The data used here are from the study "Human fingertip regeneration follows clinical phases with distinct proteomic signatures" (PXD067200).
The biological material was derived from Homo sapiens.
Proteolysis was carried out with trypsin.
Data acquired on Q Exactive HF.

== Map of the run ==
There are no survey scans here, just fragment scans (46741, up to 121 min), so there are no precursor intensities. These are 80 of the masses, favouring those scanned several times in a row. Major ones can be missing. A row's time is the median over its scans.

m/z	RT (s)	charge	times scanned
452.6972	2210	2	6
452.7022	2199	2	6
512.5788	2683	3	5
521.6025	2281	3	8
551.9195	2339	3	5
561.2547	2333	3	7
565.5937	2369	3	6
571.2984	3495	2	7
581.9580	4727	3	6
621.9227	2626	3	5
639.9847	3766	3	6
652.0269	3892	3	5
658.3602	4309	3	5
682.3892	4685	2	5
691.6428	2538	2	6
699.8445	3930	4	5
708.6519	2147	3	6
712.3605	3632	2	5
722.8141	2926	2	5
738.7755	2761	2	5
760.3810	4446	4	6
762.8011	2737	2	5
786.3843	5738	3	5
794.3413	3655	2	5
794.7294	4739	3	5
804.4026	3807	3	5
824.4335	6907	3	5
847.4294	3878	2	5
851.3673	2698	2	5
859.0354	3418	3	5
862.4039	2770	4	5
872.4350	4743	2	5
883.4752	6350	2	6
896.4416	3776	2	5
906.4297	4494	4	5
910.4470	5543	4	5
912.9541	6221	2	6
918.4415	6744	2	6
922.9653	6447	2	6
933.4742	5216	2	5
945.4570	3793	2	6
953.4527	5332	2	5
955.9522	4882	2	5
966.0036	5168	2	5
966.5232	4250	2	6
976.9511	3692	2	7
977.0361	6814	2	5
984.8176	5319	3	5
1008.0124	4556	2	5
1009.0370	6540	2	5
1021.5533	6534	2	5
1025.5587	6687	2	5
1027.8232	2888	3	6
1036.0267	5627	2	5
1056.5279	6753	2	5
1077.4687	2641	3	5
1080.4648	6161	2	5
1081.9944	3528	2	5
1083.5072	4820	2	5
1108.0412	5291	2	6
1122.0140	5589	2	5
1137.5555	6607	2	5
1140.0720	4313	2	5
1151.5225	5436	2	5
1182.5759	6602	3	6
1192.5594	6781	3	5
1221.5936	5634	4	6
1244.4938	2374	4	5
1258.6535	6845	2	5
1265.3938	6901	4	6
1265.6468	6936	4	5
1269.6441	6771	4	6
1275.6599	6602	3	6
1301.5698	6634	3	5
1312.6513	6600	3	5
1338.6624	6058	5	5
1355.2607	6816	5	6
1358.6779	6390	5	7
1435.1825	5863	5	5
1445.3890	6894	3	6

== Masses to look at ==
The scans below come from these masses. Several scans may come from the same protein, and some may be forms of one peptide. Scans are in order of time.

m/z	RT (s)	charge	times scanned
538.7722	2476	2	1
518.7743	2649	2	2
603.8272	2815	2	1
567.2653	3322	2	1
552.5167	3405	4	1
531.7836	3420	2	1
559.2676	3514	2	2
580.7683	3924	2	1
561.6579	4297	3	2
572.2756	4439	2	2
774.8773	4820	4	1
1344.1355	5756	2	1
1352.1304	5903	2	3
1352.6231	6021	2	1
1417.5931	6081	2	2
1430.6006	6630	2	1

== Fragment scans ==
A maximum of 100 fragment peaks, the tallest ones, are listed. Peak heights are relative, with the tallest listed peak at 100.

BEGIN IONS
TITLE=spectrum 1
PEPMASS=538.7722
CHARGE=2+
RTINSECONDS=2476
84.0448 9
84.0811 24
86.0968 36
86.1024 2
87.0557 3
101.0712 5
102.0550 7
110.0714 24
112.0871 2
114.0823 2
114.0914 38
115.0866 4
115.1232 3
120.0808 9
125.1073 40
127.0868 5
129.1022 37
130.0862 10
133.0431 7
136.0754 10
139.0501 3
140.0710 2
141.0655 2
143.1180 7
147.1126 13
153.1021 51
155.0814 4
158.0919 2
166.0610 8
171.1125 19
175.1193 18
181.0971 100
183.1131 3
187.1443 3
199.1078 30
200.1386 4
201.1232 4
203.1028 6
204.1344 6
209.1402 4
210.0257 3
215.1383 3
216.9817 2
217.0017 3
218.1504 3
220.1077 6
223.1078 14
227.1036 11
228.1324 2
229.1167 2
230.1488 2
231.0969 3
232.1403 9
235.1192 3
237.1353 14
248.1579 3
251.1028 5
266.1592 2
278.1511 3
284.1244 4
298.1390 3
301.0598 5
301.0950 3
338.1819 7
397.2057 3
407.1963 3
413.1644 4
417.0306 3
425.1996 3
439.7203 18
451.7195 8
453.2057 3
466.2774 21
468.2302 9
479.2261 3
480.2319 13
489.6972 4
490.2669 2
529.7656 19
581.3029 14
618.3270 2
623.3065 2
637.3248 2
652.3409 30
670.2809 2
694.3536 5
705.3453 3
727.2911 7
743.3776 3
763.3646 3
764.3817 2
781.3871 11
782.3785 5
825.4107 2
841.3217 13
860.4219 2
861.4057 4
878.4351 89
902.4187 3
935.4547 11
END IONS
Match: (ac)-VGPEADKYR (fair, 80%)
Fragment ions: 175.12 y1, 338.18 y2, 466.28 y3, 581.30 y4, 652.34 y5, 781.39 y6, 878.44 y7, 439.72 y7^2, 935.45 y8, 468.23 y8^2, 199.11 b2, 425.20 b4, 902.42 b8, 451.72 b8^2, 158.09 y1-17, 763.36 y6-18, 860.42 y7-18, 861.41 y7-17, 181.10 b2-18, 278.15 b3-18, 407.20 b4-18, 114.09 a1, 171.11 a2, 397.21 a4, 529.77 p-18^2, 127.09 internal GP-28, 155.08 internal GP, 227.10 internal PE, 284.12 internal GPE, 298.14 internal PEA, 413.16 internal PEAD, 84.04 E-18 immonium, 84.08 K-17 immonium, 102.06 E immonium, 112.09 R-17 immonium, 136.08 Y immonium

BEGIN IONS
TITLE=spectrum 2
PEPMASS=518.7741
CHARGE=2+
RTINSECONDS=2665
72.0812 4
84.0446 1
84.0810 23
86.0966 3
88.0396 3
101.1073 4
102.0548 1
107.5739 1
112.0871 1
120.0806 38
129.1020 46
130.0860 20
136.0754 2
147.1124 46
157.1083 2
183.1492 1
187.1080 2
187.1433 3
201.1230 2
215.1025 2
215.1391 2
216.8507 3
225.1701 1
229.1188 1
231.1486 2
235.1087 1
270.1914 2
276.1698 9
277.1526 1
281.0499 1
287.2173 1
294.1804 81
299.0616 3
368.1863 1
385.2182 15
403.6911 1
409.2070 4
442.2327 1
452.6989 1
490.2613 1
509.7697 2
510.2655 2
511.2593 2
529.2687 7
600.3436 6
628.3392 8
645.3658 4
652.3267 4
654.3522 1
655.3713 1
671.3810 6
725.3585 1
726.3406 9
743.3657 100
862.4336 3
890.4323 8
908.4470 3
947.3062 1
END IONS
Match: RLDGSVDFK (firm, 99%)
Fragment ions: 147.11 y1, 294.18 y2, 409.21 y3, 652.33 y6, 270.19 b2, 385.22 b3, 529.27 b5, 628.34 b6, 743.37 b7, 890.43 b8, 129.10 y1-18, 130.09 y1-17, 276.17 y2-18, 277.15 y2-17, 490.26 y4-18, 862.43 y8-18, 511.26 b5-18, 725.36 b7-18, 726.34 b7-17, 600.34 a6, 509.77 p-18^2, 187.11 internal SV, 201.12 internal LD-28, 215.10 internal VD, 229.12 internal LD, 72.08 V immonium, 84.08 K-17 immonium, 86.10 L/I immonium, 88.04 D immonium, 101.11 K immonium, 112.09 R-17 immonium, 120.08 F immonium

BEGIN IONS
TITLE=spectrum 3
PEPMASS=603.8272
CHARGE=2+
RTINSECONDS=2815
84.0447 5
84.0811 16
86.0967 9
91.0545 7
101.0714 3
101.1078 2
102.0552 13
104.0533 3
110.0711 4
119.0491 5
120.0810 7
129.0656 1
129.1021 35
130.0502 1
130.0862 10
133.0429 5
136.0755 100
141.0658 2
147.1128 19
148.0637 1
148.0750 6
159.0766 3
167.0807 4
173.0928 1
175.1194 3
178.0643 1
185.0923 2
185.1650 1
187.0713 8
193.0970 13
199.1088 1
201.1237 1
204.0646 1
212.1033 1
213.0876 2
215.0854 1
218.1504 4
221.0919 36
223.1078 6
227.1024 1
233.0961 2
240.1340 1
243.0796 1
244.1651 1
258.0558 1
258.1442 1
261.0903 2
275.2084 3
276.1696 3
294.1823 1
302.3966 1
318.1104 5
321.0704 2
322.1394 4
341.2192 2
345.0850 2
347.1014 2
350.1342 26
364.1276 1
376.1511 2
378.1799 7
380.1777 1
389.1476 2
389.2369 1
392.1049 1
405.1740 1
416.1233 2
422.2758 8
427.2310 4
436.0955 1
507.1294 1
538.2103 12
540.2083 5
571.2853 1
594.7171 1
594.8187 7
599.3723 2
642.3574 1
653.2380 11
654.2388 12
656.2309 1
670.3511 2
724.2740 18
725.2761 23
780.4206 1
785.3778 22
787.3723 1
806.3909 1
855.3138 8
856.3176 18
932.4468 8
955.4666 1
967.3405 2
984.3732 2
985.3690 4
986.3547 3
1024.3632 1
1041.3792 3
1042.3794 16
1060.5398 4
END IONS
Match: (ac)-RLDGSVDFKK (tentative, 60%)
Fragment ions: 147.11 y1, 275.21 y2, 422.28 y3, 780.42 y7, 427.23 b3, 571.29 b5, 670.35 b6, 785.38 b7, 932.45 b8, 1060.54 b9, 129.10 y1-18, 130.09 y1-17, 642.36 a6, 594.82 p-18^2, 84.08 K-17 immonium, 86.10 L/I immonium, 101.11 K immonium, 120.08 F immonium

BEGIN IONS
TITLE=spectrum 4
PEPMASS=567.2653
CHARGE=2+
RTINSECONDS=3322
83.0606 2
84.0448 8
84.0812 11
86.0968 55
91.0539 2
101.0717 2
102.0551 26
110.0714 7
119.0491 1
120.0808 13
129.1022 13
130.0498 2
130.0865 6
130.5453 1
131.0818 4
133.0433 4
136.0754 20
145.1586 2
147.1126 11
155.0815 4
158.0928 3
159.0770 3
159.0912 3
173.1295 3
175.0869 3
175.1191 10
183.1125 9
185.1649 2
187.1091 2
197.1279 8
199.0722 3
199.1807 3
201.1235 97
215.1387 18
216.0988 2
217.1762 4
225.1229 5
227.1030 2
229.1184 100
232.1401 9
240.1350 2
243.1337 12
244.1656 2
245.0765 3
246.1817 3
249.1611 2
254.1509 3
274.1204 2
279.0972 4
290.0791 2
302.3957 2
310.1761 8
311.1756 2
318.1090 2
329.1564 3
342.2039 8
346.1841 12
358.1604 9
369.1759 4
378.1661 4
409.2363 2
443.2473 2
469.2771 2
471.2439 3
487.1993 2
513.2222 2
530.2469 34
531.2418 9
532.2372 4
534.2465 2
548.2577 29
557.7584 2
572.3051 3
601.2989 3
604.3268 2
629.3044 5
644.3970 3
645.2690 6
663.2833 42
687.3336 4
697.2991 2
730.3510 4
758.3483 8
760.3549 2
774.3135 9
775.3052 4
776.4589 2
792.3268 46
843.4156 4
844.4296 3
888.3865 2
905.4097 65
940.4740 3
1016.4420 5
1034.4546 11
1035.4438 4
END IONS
Match: VELEDW(ox)NGR (good, 90%)
Fragment ions: 175.12 y1, 232.14 y2, 346.18 y3, 548.26 y4, 663.28 y5, 792.33 y6, 905.41 y7, 1034.45 y8, 229.12 b2, 342.20 b3, 471.24 b4, 158.09 y1-17, 329.16 y3-17, 530.25 y4-18, 645.27 y5-18, 774.31 y6-18, 775.31 y6-17, 888.39 y7-17, 1016.44 y8-18, 201.12 a2, 443.25 a4, 215.14 internal EL-28, 225.12 internal EL-18, 243.13 internal EL, 245.08 internal ED, 318.11 internal DW(ox), 358.16 internal LED, 84.04 E-18 immonium, 86.10 L/I immonium, 102.06 E immonium, 159.09 W immonium

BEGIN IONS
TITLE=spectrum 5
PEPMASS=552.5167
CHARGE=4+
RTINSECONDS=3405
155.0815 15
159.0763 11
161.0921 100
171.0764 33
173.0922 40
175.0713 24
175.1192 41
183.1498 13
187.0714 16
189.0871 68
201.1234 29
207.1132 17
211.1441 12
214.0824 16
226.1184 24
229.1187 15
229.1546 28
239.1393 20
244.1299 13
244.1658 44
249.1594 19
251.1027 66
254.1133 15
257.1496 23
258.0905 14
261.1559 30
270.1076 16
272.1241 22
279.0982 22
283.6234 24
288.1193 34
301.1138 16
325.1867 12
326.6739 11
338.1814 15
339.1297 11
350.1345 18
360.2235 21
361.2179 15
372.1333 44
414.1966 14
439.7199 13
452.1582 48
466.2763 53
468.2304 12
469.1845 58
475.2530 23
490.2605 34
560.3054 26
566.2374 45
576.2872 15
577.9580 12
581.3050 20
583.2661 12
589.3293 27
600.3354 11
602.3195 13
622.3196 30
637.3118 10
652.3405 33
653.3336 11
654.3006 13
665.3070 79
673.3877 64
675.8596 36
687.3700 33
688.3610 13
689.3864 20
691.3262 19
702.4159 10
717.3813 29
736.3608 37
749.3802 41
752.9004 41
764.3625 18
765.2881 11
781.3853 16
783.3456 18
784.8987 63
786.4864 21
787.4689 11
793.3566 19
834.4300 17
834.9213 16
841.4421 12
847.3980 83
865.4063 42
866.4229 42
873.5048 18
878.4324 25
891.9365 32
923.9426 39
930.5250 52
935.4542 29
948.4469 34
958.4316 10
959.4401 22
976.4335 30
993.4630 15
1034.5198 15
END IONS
Match: TSTADYAMFK(cam)VGPEADKYR (tentative, 60%) or TSTADYAM(cam)FKVGPEADKYR (speculative, 10%)
Fragment ions, taking the likeliest candidate: 175.12 y1, 338.18 y2, 466.28 y3, 581.31 y4, 652.34 y5, 326.67 y5^2, 781.39 y6, 878.43 y7, 439.72 y7^2, 935.45 y8, 468.23 y8^2, 1034.52 y9, 749.38 y12^2, 784.90 y13^2, 866.42 y14^2, 577.96 y14^3, 923.94 y15^2, 189.09 b2, 665.31 b12^2, 764.36 y6-17, 171.08 b2-18, 272.12 b3-18, 161.09 a2, 270.11 internal TAD-18, 288.12 internal TAD, 350.13 internal ADY

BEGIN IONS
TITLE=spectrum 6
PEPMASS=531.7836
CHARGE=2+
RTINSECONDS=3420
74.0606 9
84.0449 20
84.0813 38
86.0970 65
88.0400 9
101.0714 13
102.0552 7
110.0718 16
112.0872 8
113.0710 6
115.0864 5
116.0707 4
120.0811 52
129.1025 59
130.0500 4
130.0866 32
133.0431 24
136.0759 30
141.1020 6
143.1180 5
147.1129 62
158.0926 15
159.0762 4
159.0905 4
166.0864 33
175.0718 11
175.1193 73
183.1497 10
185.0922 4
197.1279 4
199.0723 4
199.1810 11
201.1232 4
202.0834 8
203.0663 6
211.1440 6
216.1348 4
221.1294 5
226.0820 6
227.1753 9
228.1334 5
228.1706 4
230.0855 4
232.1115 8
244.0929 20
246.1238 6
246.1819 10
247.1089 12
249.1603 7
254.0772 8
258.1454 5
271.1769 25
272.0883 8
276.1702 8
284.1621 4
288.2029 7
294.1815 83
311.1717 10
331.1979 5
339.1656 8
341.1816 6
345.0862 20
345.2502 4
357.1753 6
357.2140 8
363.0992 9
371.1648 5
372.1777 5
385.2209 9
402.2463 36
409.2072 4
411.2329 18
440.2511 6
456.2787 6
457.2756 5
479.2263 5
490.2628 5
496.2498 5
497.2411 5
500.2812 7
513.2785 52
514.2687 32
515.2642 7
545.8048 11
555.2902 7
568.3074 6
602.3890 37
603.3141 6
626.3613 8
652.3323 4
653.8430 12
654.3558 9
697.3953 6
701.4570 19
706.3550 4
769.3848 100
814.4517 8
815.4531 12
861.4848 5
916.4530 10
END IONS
Compared with scan 2, the neutral mass is about 26.02 Da heavier. Recurring here: scan 2's y1, y2, y3 and y6. Moved by the same mass: scan 2's b3 to 411.23, b5 to 555.29, b6 to 654.36, b7 to 769.38, b8 to 916.45.
Match: (+26)-RLDGSVDFK (fair, 70%)
Fragment ions: 147.11 y1, 294.18 y2, 409.21 y3, 652.33 y6, 411.23 b3, 555.29 b5, 654.36 b6, 769.38 b7, 916.45 b8, 129.10 y1-18, 130.09 y1-17, 276.17 y2-18, 490.26 y4-18, 626.36 a6, 84.08 K-17 immonium, 86.10 L/I immonium, 88.04 D immonium, 112.09 R-17 immonium, 120.08 F immonium

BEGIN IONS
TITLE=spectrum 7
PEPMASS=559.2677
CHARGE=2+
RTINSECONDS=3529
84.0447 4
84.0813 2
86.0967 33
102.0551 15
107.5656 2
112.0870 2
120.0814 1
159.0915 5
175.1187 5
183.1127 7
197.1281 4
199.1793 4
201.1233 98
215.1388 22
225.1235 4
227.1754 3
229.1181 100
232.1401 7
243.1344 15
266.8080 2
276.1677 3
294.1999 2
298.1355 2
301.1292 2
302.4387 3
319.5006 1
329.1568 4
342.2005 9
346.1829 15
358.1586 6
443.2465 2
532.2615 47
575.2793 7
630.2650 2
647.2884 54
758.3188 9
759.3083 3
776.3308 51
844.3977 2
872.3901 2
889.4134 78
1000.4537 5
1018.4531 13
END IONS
Relative to scan 4, this peptide measures about 16.00 Da lighter. Shared peaks include scan 4's b2, b3, y1, y2 and y3. Shifted by that mass: that scan's y4 to 532.26, y5 to 647.29, y6 to 776.33, y7 to 889.41, y8 to 1018.45.
Match: VELEDWNGR (firm, 99%)
Fragment ions: 175.12 y1, 232.14 y2, 346.18 y3, 532.26 y4, 647.29 y5, 776.33 y6, 889.41 y7, 1018.45 y8, 229.12 b2, 342.20 b3, 329.16 y3-17, 630.27 y5-17, 758.32 y6-18, 759.31 y6-17, 872.39 y7-17, 1000.45 y8-18, 201.12 a2, 215.14 internal EL-28, 225.12 internal EL-18, 243.13 internal EL, 301.13 internal WN, 358.16 internal LED, 84.04 E-18 immonium, 86.10 L/I immonium, 102.06 E immonium, 112.09 R-17 immonium, 159.09 W immonium

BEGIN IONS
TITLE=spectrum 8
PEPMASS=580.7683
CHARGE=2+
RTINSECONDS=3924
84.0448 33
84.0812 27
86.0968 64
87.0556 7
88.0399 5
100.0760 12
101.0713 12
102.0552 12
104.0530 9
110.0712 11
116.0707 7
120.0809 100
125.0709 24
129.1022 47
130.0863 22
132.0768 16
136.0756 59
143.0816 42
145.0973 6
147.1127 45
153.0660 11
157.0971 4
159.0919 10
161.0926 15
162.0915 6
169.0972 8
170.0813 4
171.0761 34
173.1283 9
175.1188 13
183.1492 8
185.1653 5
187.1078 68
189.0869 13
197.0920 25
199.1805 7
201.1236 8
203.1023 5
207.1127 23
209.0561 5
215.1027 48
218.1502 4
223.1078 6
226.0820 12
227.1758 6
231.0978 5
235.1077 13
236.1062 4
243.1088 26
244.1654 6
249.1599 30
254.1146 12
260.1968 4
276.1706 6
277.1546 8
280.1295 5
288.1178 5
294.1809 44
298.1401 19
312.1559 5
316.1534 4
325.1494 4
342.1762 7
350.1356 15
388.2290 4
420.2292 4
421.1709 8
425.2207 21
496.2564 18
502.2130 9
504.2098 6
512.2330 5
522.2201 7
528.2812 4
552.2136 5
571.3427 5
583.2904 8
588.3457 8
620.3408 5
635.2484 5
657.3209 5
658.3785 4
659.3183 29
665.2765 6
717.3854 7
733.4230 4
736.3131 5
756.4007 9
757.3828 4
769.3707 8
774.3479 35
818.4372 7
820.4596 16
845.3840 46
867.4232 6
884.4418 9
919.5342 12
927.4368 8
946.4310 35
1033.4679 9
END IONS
Match: (+26)-TSTADYAMFK (good, 85%)
Fragment ions: 147.11 y1, 294.18 y2, 425.22 y3, 496.26 y4, 659.32 y5, 774.35 y6, 845.38 y7, 946.43 y8, 1033.47 y9, 215.10 b2, 316.15 b3, 502.21 b5, 665.28 b6, 736.31 b7, 129.10 y1-18, 130.09 y1-17, 276.17 y2-18, 277.15 y2-17, 197.09 b2-18, 298.14 b3-18, 100.08 a1, 187.11 a2, 161.09 internal ST-28, 171.08 internal ST-18, 189.09 internal ST, 207.11 internal YA-28, 235.11 internal YA, 288.12 internal TAD, 350.14 internal ADY, 421.17 internal ADYA, 84.08 K-17 immonium, 88.04 D immonium, 104.05 M immonium, 120.08 F immonium, 136.08 Y immonium

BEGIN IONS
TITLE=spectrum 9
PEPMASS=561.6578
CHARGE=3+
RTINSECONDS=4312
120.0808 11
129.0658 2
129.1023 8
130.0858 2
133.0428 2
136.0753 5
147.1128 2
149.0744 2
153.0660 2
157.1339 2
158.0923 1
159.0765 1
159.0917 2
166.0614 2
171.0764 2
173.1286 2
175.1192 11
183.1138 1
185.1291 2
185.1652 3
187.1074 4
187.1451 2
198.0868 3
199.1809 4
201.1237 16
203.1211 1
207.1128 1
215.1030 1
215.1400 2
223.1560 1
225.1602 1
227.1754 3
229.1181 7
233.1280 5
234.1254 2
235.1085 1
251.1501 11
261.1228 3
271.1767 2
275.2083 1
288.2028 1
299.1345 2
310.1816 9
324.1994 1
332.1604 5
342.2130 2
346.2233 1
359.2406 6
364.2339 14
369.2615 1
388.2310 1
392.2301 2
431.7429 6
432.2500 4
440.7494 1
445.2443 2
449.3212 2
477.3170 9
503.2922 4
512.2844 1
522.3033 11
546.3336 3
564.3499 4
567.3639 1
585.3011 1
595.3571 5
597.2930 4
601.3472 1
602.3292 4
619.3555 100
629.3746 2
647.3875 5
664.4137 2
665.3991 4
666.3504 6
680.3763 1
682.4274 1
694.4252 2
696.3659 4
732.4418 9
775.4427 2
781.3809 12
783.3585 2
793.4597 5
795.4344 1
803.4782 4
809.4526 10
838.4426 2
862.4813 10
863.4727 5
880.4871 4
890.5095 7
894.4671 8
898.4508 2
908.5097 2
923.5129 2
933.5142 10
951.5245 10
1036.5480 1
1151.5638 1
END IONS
Match: IHLISTQSAIPYALR (firm, 99%)
Fragment ions: 175.12 y1, 288.20 y2, 359.24 y3, 522.30 y4, 619.36 y5, 310.18 y5^2, 732.44 y6, 803.48 y7, 890.51 y8, 251.15 b2, 364.23 b3, 477.32 b4, 564.35 b5, 665.40 b6, 793.46 b7, 880.49 b8, 440.75 b8^2, 951.52 b9, 158.09 y1-17, 271.18 y2-17, 342.21 y3-17, 602.33 y5-17, 346.22 b3-18, 647.39 b6-18, 324.20 b6-18^2, 775.44 b7-18, 388.23 b7-18^2, 862.48 b8-18, 431.74 b8-18^2, 933.51 b9-18, 223.16 a2, 449.32 a4, 157.13 internal AI-28, 159.08 internal SA, 173.13 internal IS-28, 183.11 internal IS-18, 185.13 internal AI, 199.18 internal LI-28, 201.12 internal IS, 207.11 internal YA-28, 227.18 internal LI, 233.13 internal PY-28, 235.11 internal YA, 261.12 internal PY, 332.16 internal PYA, 445.24 internal AIPY, 136.08 Y immonium

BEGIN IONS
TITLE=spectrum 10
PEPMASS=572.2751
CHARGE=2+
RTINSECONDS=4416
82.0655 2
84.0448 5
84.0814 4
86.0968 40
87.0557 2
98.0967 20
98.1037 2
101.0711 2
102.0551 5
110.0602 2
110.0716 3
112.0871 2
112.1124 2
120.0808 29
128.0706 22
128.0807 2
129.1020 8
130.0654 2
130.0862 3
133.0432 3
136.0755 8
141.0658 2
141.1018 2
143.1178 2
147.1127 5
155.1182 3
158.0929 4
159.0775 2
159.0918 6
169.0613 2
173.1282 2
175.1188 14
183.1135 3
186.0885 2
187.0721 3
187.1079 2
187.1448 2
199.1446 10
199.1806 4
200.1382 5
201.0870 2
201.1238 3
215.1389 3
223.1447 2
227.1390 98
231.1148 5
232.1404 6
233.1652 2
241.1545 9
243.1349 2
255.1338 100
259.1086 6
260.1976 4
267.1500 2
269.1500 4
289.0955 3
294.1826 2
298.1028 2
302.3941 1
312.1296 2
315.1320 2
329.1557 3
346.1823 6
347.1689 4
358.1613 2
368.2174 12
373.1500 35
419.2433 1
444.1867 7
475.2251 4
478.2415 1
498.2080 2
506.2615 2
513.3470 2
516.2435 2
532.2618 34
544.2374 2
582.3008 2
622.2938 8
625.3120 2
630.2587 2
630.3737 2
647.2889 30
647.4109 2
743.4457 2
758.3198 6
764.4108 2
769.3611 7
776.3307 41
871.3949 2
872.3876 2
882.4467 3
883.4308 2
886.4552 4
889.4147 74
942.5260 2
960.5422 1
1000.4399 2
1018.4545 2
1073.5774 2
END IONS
Against scan 7, this peptide measures about 26.01 Da heavier. The peaks in common include that scan's y1, y2, y3, y4, y5, y6, y7 and y8. Shifted by that mass: that scan's b2 to 255.13, b3 to 368.22.
Match: (+26)-VELEDWNGR (good, 85%)
Fragment ions: 175.12 y1, 232.14 y2, 346.18 y3, 532.26 y4, 647.29 y5, 776.33 y6, 889.41 y7, 1018.45 y8, 255.13 b2, 368.22 b3, 158.09 y1-17, 329.16 y3-17, 630.26 y5-17, 758.32 y6-18, 872.39 y7-17, 1000.44 y8-18, 98.10 a1, 227.14 a2, 215.14 internal EL-28, 243.13 internal EL, 358.16 internal LED, 544.24 internal LEDW, 84.04 E-18 immonium, 86.10 L/I immonium, 87.06 N immonium, 102.06 E immonium, 112.09 R-17 immonium, 159.09 W immonium

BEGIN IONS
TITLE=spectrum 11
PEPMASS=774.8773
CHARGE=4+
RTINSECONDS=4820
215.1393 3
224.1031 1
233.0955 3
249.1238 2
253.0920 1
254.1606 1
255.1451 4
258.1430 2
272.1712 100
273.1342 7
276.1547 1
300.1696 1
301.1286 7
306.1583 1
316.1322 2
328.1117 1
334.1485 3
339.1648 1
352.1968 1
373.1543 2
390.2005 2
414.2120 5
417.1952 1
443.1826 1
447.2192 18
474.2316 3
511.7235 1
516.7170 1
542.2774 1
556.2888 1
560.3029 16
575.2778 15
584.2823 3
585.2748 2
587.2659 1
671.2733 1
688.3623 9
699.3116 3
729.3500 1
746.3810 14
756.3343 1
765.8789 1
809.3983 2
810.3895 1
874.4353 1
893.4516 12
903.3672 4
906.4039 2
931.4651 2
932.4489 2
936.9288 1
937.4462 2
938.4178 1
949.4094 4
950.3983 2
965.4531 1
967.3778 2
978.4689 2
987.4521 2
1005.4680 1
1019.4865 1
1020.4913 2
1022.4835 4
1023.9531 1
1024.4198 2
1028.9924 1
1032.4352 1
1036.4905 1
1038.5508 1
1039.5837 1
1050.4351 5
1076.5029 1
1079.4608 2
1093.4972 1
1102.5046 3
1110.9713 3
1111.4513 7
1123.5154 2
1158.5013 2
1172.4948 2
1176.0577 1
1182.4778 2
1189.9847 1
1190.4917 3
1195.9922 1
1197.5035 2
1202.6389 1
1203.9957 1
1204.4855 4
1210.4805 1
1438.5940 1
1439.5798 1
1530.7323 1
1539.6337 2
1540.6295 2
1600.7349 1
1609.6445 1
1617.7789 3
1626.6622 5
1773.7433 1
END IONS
Match: NWIQYK(cam)EGFGHLSPTGTTEFWLGNEK (tentative, 45%) or NWIQYKEGFGH(cam)LSPTGTTEFWLGNEK (speculative, 15%) or NWIQYKE(cam)GFGHLSPTGTTEFWLGNEK (speculative, 10%)
Fragment ions, taking the likeliest candidate: 276.15 y2, 390.20 y3, 447.22 y4, 560.30 y5, 746.38 y6, 893.45 y7, 1022.48 y8, 937.45 y17^2, 301.13 b2, 414.21 b3, 542.28 b4, 1019.49 b7, 1076.50 b8, 1530.73 b12, 765.88 b12^2, 1617.78 b13, 809.40 b13^2, 1102.50 b19^2, 1176.06 b20^2, 258.14 y2-18, 729.35 y6-17, 1005.47 y8-17, 1600.73 b13-17, 978.47 b17-18^2, 1028.99 b18-18^2, 1093.50 b19-18^2, 273.13 a2, 587.27 internal PTGTTE

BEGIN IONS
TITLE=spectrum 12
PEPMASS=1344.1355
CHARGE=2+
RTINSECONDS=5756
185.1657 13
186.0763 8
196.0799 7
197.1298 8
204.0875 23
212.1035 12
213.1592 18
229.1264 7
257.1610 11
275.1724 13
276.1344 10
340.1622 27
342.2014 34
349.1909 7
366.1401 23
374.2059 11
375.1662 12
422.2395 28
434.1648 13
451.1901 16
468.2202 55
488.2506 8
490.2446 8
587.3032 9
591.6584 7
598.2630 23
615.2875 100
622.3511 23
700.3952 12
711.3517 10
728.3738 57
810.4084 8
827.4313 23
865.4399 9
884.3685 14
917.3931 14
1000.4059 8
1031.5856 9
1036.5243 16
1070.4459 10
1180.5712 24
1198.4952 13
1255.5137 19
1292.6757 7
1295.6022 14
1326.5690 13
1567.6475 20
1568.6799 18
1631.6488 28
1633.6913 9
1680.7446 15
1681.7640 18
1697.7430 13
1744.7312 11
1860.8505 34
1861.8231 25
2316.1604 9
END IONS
Match: (+26)-ANQQFLVYC(cam)EIDGSGNGWTVFQK (good, 90%)
Fragment ions: 275.17 y2, 422.24 y3, 622.35 y5, 1036.52 y9, 1180.57 y11, 1295.60 y12, 1697.74 y15, 1860.85 y16, 212.10 b2, 340.16 b3, 468.22 b4, 615.29 b5, 728.37 b6, 827.43 b7, 257.16 y2-18, 1680.74 y15-17, 451.19 b4-17, 598.26 b5-17, 711.35 b6-17, 810.41 b7-17, 1861.82 b17-18, 185.17 internal LV-28, 213.16 internal LV, 276.13 internal QF

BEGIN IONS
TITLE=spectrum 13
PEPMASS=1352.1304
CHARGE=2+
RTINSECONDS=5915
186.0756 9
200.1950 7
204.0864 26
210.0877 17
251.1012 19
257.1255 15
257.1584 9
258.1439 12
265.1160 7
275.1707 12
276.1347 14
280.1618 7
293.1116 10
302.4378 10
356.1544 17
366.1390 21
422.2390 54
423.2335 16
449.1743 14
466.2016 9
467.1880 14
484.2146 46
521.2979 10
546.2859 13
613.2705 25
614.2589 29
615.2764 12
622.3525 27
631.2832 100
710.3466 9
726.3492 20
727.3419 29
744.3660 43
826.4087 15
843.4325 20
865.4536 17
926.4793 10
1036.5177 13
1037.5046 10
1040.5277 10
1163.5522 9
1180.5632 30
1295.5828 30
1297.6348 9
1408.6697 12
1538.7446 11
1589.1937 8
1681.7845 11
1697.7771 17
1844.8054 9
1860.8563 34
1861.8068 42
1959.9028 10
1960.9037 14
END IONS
Compared with scan 12, the neutral mass is about 15.99 Da heavier. Shared peaks include scan 12's y2, y3, y5, y9, y11, y15 and y16. Shifted by that mass: scan 12's b3 to 356.15, b4 to 484.21, b5 to 631.28, b6 to 744.37, b7 to 843.43.
Match: (ac)-ANQQFLVYC(cam)EIDGSGNGWTVFQK (fair, 80%)
Fragment ions: 275.17 y2, 422.24 y3, 521.30 y4, 622.35 y5, 865.45 y7, 1036.52 y9, 1180.56 y11, 1697.78 y15, 1860.86 y16, 1959.90 y17, 356.15 b3, 484.21 b4, 631.28 b5, 744.37 b6, 843.43 b7, 1295.58 b10, 1408.67 b11, 257.16 y2-18, 258.14 y2-17, 1163.55 y11-17, 210.09 b2-18, 466.20 b4-18, 467.19 b4-17, 613.27 b5-18, 614.26 b5-17, 726.35 b6-18, 727.34 b6-17, 826.41 b7-17, 257.13 internal QQ, 276.13 internal QF, 1960.90 y17 iso1

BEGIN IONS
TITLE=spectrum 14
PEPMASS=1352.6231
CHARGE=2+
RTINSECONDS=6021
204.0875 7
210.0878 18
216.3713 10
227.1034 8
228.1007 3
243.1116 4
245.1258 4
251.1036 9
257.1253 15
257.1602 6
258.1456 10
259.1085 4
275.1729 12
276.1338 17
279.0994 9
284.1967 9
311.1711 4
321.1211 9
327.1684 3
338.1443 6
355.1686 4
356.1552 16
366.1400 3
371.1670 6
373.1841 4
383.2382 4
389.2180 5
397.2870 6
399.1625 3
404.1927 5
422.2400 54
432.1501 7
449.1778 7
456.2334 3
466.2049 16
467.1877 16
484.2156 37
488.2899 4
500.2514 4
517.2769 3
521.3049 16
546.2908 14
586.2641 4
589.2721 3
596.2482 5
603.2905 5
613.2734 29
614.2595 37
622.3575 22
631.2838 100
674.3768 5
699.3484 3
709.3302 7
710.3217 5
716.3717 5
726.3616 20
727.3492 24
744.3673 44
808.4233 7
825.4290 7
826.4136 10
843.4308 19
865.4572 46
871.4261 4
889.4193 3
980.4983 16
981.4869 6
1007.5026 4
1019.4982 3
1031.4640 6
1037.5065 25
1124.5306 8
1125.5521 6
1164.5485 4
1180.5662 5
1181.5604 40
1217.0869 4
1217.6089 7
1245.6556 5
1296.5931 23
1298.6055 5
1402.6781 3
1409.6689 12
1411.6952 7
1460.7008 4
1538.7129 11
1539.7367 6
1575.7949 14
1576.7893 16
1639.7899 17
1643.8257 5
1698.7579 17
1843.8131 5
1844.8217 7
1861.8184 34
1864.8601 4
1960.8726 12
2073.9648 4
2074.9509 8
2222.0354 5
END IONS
Match: not identified

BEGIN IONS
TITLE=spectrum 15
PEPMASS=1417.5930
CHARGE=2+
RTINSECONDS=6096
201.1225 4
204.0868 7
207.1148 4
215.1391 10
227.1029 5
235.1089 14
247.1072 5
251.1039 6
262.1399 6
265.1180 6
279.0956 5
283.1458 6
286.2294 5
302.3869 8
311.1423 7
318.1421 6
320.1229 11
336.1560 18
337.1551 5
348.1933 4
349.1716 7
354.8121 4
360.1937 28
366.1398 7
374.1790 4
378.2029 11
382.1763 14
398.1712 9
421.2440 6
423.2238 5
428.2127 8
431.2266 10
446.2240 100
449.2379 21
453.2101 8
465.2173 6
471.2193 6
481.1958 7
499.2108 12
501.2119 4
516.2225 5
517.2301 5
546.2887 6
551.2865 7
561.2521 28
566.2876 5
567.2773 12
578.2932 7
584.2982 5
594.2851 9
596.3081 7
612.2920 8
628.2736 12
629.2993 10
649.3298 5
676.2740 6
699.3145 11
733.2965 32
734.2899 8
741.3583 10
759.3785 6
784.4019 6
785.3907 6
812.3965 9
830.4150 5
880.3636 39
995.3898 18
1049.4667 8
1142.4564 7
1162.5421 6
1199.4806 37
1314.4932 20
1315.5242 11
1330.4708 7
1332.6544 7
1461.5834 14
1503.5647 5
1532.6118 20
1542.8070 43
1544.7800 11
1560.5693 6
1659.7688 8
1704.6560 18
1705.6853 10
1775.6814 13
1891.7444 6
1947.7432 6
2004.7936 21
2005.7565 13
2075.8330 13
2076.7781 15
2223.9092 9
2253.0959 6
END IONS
Match: LTYAYFAGGDAGDAFDGFDFGDDPSDK (firm, 99%)
Fragment ions: 262.14 y2, 349.17 y3, 446.22 y4, 561.25 y5, 676.27 y6, 733.30 y7, 880.36 y8, 995.39 y9, 1142.46 y10, 1199.48 y11, 1314.49 y12, 1461.58 y13, 1532.61 y14, 1704.66 y16, 1775.68 y17, 1947.74 y19, 2004.79 y20, 2075.83 y21, 215.14 b2, 378.20 b3, 449.24 b4, 612.29 b5, 759.38 b6, 830.42 b7, 428.21 y4-18, 360.19 b3-18, 431.23 b4-18, 594.29 b5-18, 741.36 b6-18, 812.40 b7-18, 421.24 a4, 235.11 internal YA, 247.11 internal TY-18, 265.12 internal TY, 318.14 internal TYA-18, 320.12 internal FDG, 336.16 internal TYA, 382.18 internal AYF, 398.17 internal YAY, 453.21 internal AYFA

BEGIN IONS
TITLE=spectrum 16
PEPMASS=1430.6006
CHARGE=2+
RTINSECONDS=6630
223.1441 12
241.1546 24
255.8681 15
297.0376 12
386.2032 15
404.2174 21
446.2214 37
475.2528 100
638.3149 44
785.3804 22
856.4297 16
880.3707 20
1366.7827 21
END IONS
Match: (+26)-LTYAYFAGGDAGDAFDGFDFGDDPSDK (tentative, 40%)
Fragment ions: 446.22 y4, 880.37 y8, 241.15 b2, 404.22 b3, 475.25 b4, 638.31 b5, 785.38 b6, 856.43 b7, 223.14 b2-18, 386.20 b3-18

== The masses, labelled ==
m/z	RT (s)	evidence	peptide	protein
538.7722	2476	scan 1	(ac)-VGPEADKYR (uncertain)	FGG, if the peptide is right
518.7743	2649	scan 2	RLDGSVDFK	FGG
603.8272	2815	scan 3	(ac)-RLDGSVDFKK (uncertain)	FGG, if the peptide is right
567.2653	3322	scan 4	VELEDW(ox)NGR	FGG
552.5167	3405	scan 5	TSTADYAMFK(cam)VGPEADKYR (uncertain)	FGG, if the peptide is right
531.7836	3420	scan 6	(+26)-RLDGSVDFK (uncertain)	FGG, if the peptide is right
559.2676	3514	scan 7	VELEDWNGR	FGG
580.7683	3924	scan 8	(+26)-TSTADYAMFK	FGG
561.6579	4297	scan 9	IHLISTQSAIPYALR	FGG
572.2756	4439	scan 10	(+26)-VELEDWNGR	FGG
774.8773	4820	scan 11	NWIQYK(cam)EGFGHLSPTGTTEFWLGNEK (only a guess)	FGG, if the peptide is right
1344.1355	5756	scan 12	(+26)-ANQQFLVYC(cam)EIDGSGNGWTVFQK	FGG
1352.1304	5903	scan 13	(ac)-ANQQFLVYC(cam)EIDGSGNGWTVFQK (uncertain)	FGG, if the peptide is right
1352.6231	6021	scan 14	unknown	-
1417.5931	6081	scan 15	LTYAYFAGGDAGDAFDGFDFGDDPSDK	FGG
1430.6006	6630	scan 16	(+26)-LTYAYFAGGDAGDAFDGFDFGDDPSDK (only a guess)	FGG, if the peptide is right

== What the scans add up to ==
- Scans 2, 4, 7, 8, 9, 10, 12 and 15: 6 peptides of Fibrinogen gamma chain (FGG, P02679). These scans cover residues 200-231, 259-292 and 302-328 of its 453 residues. Scans 1, 3, 5, 6, 11, 13 and 16 may belong here too.